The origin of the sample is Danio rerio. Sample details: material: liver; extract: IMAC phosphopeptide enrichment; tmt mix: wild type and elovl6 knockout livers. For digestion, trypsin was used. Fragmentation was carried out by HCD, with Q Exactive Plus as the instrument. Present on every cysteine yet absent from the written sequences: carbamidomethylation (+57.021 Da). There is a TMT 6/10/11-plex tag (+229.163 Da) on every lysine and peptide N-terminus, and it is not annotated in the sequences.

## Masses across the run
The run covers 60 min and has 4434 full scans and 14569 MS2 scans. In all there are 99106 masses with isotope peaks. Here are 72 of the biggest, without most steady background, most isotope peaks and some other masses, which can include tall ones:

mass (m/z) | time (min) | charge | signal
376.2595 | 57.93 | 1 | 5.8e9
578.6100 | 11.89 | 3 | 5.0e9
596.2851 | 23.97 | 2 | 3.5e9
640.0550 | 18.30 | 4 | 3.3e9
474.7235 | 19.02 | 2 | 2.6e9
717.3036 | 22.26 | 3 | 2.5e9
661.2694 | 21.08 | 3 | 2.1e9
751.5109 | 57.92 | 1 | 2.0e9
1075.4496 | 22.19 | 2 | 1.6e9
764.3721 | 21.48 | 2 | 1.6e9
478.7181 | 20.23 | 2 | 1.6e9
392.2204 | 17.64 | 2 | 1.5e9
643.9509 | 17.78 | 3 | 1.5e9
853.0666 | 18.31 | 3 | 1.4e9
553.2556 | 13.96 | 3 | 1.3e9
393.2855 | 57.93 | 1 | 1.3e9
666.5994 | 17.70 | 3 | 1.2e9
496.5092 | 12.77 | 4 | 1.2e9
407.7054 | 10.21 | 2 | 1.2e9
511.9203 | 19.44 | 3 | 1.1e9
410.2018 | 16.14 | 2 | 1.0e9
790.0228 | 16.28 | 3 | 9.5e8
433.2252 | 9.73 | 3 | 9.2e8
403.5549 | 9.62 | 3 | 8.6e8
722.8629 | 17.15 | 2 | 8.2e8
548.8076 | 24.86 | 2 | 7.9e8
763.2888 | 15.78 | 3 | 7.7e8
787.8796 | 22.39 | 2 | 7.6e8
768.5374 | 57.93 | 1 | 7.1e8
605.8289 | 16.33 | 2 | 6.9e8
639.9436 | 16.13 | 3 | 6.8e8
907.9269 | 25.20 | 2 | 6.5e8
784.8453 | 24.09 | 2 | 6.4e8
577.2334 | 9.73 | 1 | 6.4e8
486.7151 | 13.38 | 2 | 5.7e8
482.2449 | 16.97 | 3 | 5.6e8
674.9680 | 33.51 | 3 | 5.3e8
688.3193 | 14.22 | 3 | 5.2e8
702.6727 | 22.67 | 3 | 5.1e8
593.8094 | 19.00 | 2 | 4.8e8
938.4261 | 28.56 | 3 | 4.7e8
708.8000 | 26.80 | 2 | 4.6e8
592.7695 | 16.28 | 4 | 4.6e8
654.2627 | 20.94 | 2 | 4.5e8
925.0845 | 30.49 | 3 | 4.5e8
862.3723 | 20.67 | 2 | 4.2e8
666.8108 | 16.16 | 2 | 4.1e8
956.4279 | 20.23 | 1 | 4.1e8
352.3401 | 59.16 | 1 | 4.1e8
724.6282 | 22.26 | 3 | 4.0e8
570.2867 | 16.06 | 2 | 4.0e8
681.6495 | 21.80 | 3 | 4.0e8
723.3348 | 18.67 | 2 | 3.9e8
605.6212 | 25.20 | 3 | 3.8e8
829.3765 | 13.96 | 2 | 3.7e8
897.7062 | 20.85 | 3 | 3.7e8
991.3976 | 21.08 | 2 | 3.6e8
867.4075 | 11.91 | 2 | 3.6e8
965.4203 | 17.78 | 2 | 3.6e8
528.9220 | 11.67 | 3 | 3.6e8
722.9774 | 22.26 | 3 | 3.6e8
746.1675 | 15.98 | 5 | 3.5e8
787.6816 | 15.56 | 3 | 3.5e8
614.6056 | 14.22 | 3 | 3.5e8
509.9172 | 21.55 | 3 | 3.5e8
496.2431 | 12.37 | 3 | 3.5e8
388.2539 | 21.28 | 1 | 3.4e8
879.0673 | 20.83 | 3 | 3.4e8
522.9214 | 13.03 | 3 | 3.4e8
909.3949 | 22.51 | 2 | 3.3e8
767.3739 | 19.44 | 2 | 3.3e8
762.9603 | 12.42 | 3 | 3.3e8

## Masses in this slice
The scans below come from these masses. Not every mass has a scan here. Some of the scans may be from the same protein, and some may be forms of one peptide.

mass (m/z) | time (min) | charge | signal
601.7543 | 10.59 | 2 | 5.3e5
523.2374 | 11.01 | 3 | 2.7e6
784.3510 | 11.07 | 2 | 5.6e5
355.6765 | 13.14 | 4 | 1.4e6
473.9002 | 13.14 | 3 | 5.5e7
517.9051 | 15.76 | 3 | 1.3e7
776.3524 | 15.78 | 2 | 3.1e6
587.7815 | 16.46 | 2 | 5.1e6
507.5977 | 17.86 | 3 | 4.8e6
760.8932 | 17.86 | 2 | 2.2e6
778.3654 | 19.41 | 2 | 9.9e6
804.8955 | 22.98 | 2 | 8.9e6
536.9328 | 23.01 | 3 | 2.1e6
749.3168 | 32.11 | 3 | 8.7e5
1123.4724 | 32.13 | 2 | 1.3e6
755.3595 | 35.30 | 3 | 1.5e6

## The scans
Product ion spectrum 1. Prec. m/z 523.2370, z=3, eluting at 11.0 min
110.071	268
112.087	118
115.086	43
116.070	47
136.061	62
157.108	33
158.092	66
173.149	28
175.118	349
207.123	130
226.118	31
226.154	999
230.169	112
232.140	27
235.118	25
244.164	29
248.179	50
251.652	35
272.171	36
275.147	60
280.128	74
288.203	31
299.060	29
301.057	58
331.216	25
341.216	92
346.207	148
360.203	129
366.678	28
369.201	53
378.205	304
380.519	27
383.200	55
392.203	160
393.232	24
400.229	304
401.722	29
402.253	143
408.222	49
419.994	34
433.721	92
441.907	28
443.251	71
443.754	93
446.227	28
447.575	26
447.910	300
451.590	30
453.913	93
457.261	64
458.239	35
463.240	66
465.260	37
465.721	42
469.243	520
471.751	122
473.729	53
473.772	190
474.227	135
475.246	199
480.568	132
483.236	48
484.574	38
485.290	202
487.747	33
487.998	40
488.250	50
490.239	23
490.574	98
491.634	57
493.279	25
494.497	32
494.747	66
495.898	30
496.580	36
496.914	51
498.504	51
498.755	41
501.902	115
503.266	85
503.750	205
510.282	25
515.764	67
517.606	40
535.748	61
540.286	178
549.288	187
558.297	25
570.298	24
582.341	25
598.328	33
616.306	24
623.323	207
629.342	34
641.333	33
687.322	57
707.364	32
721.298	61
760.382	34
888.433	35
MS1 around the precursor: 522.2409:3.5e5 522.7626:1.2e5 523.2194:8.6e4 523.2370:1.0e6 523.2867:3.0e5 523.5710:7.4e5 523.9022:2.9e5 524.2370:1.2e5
What each peak is: y1 +R at 175.12, y3 +PQ at 400.23, b1 +T at 331.22, b2 +A at 402.25, b3 +M(ox) at 549.29, b5++ +PH at 392.20, b6++ +M(ox) at 465.72, y1-H2O at 157.11, y1-NH3 at 158.09, y3-NH3 at 383.20, y5-H3PO4 at 540.29, y6-H3PO4 at 687.32, y6-CH4SO at 721.30, b3-CH4SO at 485.29, b4-CH4SO at 582.34, b8-H3PO4++ at 535.75, precursor-H3PO4+++ at 490.57, precursor-CH4SO+++ at 501.90, imm. H at 110.07, imm. R-NH3 at 112.09, tag ion at 230.17
ID: TAM(ox)PHM(ox)AS(ph)PQR
Probability: 99%

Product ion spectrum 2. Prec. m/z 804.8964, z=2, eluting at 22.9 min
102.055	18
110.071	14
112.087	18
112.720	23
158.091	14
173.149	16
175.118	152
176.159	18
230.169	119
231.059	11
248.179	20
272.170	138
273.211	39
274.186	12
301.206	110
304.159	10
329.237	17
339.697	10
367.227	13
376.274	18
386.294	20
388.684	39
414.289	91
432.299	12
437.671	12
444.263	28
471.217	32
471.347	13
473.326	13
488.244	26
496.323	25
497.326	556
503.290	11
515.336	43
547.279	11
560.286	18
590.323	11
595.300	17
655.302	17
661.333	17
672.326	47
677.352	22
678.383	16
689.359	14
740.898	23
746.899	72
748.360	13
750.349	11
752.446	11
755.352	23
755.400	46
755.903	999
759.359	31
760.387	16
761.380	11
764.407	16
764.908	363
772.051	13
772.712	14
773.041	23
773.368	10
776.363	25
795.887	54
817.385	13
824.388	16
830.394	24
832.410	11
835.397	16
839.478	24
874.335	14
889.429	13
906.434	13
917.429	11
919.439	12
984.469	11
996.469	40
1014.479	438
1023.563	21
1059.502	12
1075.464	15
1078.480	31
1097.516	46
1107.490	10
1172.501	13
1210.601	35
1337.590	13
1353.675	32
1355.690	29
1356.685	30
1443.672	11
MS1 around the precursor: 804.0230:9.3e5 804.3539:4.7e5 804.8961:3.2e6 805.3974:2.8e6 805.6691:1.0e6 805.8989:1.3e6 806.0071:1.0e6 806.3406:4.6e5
What each peak is: y1 +R at 175.12, y2 +E at 304.16, y4 +PS at 488.24, y6 +PS at 672.33, y7 +S at 759.36, y8 +A at 830.39, y9 +S at 917.43, y10 +P at 1014.48, b1 +A at 301.21, b2 +L at 414.29, b3 +T(ph) at 595.30, y1-NH3 at 158.09, y4-NH3 at 471.22, y6-NH3 at 655.30, y10-H2O at 996.47, y11-H3PO4 at 1097.52, y12-H3PO4 at 1210.60, b3-H3PO4 at 497.33, b5-H2O at 761.38, b6-H3PO4 at 752.45, b6-H2O at 832.41, b7-H3PO4 at 839.48, b7-H2O at 919.44, b9-H3PO4 at 1023.56, a1 at 273.21, a2 at 386.29, precursor-H3PO4++ at 755.90, precursor-H2O++ at 795.89, imm. E at 102.06, imm. R-NH3 at 112.09, tag ion at 230.17
ID: ALT(ph)PSASPSPSER
Probability: 99%

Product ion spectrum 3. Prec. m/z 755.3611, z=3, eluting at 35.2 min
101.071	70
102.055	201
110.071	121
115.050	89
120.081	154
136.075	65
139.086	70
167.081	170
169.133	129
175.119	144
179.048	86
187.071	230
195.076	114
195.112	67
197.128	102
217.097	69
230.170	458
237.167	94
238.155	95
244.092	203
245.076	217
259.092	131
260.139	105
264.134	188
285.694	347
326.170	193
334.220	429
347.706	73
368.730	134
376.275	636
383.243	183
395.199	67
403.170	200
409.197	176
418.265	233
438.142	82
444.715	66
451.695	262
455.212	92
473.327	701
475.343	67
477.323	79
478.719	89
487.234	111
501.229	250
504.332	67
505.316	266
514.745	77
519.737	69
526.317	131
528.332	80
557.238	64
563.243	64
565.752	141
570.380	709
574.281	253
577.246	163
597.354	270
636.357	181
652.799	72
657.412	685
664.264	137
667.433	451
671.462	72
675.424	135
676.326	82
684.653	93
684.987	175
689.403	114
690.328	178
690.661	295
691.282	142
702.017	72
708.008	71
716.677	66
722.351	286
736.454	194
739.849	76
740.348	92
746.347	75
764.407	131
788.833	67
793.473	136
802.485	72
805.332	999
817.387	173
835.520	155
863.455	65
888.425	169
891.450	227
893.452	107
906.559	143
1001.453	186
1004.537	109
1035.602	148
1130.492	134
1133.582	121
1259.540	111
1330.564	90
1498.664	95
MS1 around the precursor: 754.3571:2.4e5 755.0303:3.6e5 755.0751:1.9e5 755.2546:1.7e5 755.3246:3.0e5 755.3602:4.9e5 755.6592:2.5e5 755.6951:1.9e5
What each peak is: y1 +K at 376.28, y2 +P at 473.33, y2++ at 237.17, y3 +P at 570.38, y3++ at 285.69, y4 +P at 667.43, y4++ at 334.22, y7 +AVS(ph) at 1004.54, y8 +E at 1133.58, b5 at 805.33, b7 +PV at 1001.45, b8 +E at 1130.49, b9 +E at 1259.54, b10 +A at 1330.56, y5-H3PO4 at 736.45, y5-H3PO4++ at 368.73, y6-H3PO4 at 835.52, y6-H3PO4++ at 418.27, y7-H3PO4 at 906.56, y8-H3PO4 at 1035.60, b12-H3PO4 at 1498.66, internal PVE at 326.17, internal PVEE at 455.21, imm. E at 102.06, tag ion at 230.17
ID: CADN(deam)NPVEEAVS(ph)PPPK isolated at M+1
Probability: 85%
Lower-ranked matches: CADNN(deam)PVEEAVS(ph)PPPK isolated at M+1 [5%]

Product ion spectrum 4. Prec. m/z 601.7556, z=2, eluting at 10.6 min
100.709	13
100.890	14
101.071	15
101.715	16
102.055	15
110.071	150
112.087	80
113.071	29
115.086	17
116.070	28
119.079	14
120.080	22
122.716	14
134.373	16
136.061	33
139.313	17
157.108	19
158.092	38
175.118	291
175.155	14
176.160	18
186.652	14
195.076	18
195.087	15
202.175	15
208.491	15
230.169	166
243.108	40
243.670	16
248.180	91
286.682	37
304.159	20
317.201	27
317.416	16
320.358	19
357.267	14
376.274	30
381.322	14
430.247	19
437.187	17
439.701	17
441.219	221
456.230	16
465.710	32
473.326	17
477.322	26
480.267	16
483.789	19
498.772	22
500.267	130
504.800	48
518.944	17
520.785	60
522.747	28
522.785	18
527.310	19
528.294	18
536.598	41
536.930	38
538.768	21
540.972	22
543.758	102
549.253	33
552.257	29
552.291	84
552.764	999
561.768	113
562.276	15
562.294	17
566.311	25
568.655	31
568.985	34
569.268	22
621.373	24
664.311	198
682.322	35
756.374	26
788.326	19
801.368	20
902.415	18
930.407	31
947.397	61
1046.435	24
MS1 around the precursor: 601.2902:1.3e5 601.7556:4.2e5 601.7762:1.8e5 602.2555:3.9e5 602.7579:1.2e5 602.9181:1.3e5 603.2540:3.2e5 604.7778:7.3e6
What each peak is: y1 +R at 175.12, y2 +E at 304.16, y3 +H at 441.22, b1 +S at 317.20, b2 +Y at 480.27, y1-H2O at 157.11, y1-NH3 at 158.09, y6-H3PO4 at 788.33, b4-H3PO4 at 664.31, b5-H3PO4 at 801.37, b6-H3PO4 at 930.41, b6-H3PO4++ at 465.71, precursor-H3PO4++ at 552.76, imm. E at 102.06, imm. H at 110.07, imm. R-NH3 at 112.09, tag ion at 230.17
ID: SYS(ph)DHER
Probability: 50%

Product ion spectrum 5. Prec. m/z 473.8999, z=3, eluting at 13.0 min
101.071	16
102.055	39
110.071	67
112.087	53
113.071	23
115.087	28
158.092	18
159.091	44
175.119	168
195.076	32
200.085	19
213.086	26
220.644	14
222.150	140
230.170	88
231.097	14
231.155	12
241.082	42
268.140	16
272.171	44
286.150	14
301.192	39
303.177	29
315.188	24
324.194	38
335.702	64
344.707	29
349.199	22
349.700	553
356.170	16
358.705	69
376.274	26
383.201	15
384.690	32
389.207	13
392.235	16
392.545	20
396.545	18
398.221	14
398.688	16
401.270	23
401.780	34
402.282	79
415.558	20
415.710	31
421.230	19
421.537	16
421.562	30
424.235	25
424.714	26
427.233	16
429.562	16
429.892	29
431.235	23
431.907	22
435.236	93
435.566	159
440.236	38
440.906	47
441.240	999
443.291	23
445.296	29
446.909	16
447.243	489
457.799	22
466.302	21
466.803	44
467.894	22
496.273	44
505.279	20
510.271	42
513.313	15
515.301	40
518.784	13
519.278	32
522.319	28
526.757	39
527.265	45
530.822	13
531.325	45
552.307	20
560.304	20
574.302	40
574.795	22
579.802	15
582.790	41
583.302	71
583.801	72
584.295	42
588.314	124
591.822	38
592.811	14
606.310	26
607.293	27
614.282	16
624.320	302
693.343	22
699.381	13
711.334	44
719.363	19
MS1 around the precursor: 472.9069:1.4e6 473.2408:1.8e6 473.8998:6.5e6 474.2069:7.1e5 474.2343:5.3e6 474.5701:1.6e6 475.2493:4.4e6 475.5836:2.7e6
What each peak is: y1 +R at 175.12, y2 +Q at 303.18, y3 +H at 440.24, y4 +S at 527.27, y5 +P at 624.32, b2 +GR at 443.29, b2++ at 222.15, b3++ +W at 315.19, b4++ +S(ph) at 398.69, y1-NH3 at 158.09, y2-NH3 at 286.15, y5-H2O at 606.31, y5-NH3 at 607.29, y6-H3PO4 at 693.34, b4-H3PO4++ at 349.70, b7-H3PO4++ at 510.27, b8-H3PO4++ at 574.30, b8-H2O++ at 614.28, precursor-H3PO4+++ at 441.24, precursor-H2O+++ at 467.89, imm. Q at 101.07, imm. H at 110.07, imm. R-NH3 at 112.09, imm. W at 159.09, tag ion at 230.17
ID: GRWS(ph)PSHQR
Probability: 99%

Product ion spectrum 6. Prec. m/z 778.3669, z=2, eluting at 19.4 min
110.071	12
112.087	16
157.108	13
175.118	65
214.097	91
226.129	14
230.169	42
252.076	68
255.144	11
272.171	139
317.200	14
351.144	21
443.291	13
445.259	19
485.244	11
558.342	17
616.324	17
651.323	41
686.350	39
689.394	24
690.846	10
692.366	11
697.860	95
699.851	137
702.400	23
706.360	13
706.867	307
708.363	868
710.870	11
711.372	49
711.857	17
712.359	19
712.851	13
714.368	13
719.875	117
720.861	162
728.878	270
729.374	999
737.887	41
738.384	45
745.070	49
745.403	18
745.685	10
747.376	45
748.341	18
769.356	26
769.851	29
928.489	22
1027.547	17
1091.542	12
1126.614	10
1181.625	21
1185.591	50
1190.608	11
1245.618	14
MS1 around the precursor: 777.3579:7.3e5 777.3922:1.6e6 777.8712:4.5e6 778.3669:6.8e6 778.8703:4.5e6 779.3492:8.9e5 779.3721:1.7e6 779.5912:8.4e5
What each peak is: y1 +R at 175.12, y2 +P at 272.17, b1 +S at 317.20, b2 +Q at 445.26, b3 +L at 558.34, b5 +GS at 702.40, b7 +PE at 928.49, y1-H2O at 157.11, y2-NH3 at 255.14, b10-H3PO4 at 1185.59, precursor-H3PO4++ at 728.88, precursor-NH3++ at 769.36, imm. R-NH3 at 112.09, tag ion at 230.17, precursor-H3PO4++ isotope at 729.37, precursor-NH3++ isotope at 769.85
ID: SQLGSPESTS(ph)PR isolated at M+1
Probability: 70%
Lower-ranked matches: SQLGSPES(ph)TSPR isolated at M+1 [10%]
The site of the modification is ambiguous.

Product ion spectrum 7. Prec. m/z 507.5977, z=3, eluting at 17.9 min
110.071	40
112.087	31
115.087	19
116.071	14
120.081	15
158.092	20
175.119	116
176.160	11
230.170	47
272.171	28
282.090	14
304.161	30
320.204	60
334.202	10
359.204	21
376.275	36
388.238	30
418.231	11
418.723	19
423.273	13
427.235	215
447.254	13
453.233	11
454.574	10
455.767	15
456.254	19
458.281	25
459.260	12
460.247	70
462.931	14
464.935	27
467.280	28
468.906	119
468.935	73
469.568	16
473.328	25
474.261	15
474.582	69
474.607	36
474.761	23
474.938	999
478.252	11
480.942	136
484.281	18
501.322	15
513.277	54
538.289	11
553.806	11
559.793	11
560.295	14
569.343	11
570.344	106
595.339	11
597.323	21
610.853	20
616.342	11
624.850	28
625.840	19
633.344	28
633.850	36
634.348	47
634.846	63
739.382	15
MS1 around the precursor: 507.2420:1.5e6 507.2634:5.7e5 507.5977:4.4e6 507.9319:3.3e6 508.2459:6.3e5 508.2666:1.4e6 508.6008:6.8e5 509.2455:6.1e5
What each peak is: y1 +R at 175.12, y3 +PS at 359.20, y4 +P at 456.25, y5 +G at 513.28, y8++ +PSR at 427.24, b2 +SA at 388.24, b3 +L at 501.32, y1-NH3 at 158.09, y7-NH3 at 739.38, y8-H2O++ at 418.23, y8-NH3++ at 418.72, y11-H3PO4++ at 553.81, b4-H3PO4 at 570.34, b7-H3PO4++ at 455.77, b8-H3PO4++ at 484.28, b11-H3PO4++ at 624.85, a3 at 473.33, precursor-H3PO4+++ at 474.94, imm. R-NH3 at 112.09, tag ion at 230.17
ID: SALS(ph)PSRGPPSR
Probability: 99%

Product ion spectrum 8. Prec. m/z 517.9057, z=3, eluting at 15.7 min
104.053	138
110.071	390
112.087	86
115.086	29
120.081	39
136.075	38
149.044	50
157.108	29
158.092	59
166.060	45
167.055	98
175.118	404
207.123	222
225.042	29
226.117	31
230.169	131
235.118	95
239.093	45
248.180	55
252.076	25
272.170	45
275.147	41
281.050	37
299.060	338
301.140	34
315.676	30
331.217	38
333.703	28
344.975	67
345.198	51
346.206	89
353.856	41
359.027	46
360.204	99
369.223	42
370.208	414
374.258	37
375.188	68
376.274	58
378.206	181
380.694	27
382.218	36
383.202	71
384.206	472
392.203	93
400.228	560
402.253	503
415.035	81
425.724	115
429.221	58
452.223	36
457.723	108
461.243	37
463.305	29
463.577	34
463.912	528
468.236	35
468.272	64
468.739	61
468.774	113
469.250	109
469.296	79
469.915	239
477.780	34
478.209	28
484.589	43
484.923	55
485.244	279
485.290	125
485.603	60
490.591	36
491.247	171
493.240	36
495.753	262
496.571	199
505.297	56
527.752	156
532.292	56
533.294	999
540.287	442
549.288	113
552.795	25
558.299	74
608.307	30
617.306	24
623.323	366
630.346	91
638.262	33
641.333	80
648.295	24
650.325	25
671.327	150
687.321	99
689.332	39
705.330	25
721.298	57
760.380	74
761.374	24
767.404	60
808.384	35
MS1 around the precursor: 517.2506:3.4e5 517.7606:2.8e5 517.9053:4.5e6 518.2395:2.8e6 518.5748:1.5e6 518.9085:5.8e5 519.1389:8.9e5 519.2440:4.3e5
Against scan 1, this peptide measures about 15.99 Da lighter. Shared peaks include that scan's b1, b2, y1 and y3. Moved by the same mass, divided by the ion's charge: that scan's b3 to 533.29, b5++ to 384.21, b6++ to 457.72.
What each peak is: y1 +R at 175.12, y3 +PQ at 400.23, y5 +AS(ph) at 638.26, b1 +T at 331.22, b2 +A at 402.25, b3 +M at 533.29, b4 +P at 630.35, b5 +H at 767.40, b5++ at 384.21, b6++ +M(ox) at 457.72, b7++ +A at 493.24, y1-H2O at 157.11, y1-NH3 at 158.09, y3-H2O at 382.22, y3-NH3 at 383.20, y4-H3PO4 at 469.25, y5-H3PO4 at 540.29, y6-H3PO4 at 687.32, y6-CH4SO at 721.30, b8-H3PO4++ at 527.75, a2 at 374.26, a3 at 505.30, precursor-H3PO4+++ at 485.24, precursor-CH4SO+++ at 496.57, internal PH-CO at 207.12, internal PQ at 226.12, internal PH at 235.12, imm. M at 104.05, imm. H at 110.07, imm. R-NH3 at 112.09, tag ion at 230.17
ID: TAMPHM(ox)AS(ph)PQR
Probability: 99%

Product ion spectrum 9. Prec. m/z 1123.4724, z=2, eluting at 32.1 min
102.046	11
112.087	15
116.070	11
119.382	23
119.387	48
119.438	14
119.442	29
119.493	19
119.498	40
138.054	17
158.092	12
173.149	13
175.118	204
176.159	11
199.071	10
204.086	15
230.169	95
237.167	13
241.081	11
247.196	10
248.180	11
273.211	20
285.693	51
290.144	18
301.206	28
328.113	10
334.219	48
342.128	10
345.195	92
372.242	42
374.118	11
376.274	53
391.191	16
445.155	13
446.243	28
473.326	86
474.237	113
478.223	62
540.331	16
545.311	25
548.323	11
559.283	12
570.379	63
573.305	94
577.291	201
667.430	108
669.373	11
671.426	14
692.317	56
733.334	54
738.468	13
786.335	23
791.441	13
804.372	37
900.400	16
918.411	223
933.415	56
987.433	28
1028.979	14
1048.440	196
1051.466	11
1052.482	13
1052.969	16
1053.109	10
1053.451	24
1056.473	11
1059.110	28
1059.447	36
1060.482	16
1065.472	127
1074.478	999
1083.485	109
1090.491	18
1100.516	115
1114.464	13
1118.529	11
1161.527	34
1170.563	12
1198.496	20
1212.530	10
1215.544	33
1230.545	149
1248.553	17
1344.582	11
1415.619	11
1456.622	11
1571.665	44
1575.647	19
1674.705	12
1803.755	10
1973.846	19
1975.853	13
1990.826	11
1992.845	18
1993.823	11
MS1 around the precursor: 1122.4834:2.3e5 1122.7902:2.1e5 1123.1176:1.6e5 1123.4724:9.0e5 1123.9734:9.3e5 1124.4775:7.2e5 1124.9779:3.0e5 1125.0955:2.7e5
What each peak is: y1 +R at 175.12, y2 +D at 290.14, y3 +T at 391.19, y4 +S at 478.22, y5 +V at 577.29, y6 +D at 692.32, y8 +PE at 918.41, y10 +LS(ph) at 1198.50, b1 +D at 345.20, b2 +E at 474.24, b3 +V at 573.31, b4 +C at 733.33, b5 +A at 804.37, b6 +E at 933.42, b7 +D at 1048.44, b8 +L at 1161.53, y1-NH3 at 158.09, y5-H2O at 559.28, y8-H2O at 900.40, y9-H3PO4 at 987.43, y10-H3PO4 at 1100.52, y11-H3PO4 at 1215.54, y12-H3PO4 at 1344.58, y13-H3PO4 at 1415.62, y14-H3PO4 at 1575.65, y15-H3PO4 at 1674.71, y16-H3PO4 at 1803.76, b9-H3PO4 at 1230.55, b12-H3PO4 at 1571.67, b16-H3PO4 at 1973.85, a2 at 446.24, a3 at 545.31, precursor-H3PO4++ at 1074.48, precursor-H2O++ at 1114.46, internal PED at 342.13, imm. R-NH3 at 112.09, tag ion at 230.17
ID: DEVCAEDLS(ph)PEDVSTDR
Probability: 99%

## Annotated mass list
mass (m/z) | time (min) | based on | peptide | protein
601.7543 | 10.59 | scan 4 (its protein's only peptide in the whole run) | SYS(ph)DHER (uncertain) | si:dkey-172m14.1, if the peptide is right (rests on one peptide)
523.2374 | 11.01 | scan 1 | TAM(ox)PHM(ox)AS(ph)PQR | Msx2-interacting protein (F1Q618)
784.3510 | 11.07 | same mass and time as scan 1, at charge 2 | TAM(ox)PHM(ox)AS(ph)PQR | Msx2-interacting protein (F1Q618)
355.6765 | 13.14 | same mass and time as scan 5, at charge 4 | GRWS(ph)PSHQR | Msx2-interacting protein (F1Q618)
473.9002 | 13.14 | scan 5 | GRWS(ph)PSHQR | Msx2-interacting protein (F1Q618)
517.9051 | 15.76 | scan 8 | TAMPHM(ox)AS(ph)PQR | Msx2-interacting protein (F1Q618)
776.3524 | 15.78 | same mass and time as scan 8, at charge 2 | TAMPHM(ox)AS(ph)PQR | Msx2-interacting protein (F1Q618)
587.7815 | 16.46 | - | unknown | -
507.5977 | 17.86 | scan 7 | SALS(ph)PSRGPPSR | Msx2-interacting protein (F1Q618)
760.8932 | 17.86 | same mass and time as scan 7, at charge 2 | SALS(ph)PSRGPPSR | Msx2-interacting protein (F1Q618)
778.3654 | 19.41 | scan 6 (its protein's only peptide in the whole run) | SQLGSPESTS(ph)PR isolated at M+1 (uncertain) | tmem209, if the peptide is right (rests on one peptide)
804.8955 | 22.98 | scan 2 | ALT(ph)PSASPSPSER | Msx2-interacting protein (F1Q618)
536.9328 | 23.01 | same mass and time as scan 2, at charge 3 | ALT(ph)PSASPSPSER | Msx2-interacting protein (F1Q618)
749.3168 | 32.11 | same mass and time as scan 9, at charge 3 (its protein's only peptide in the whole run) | DEVCAEDLS(ph)PEDVSTDR | btaf1 (rests on one peptide)
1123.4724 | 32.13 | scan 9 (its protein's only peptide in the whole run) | DEVCAEDLS(ph)PEDVSTDR | btaf1 (rests on one peptide)
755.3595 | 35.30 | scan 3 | CADN(deam)NPVEEAVS(ph)PPPK isolated at M+1 | Msx2-interacting protein (F1Q618)

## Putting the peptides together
- Scans 1, 2, 3, 5, 7 and 8: 5 peptides of Msx2-interacting protein (si:ch1073-335m2.2, F1Q618). These scans cover residues 267-278, 720-728, 730-742, 1678-1693 and 2889-2899 of its 3139 residues.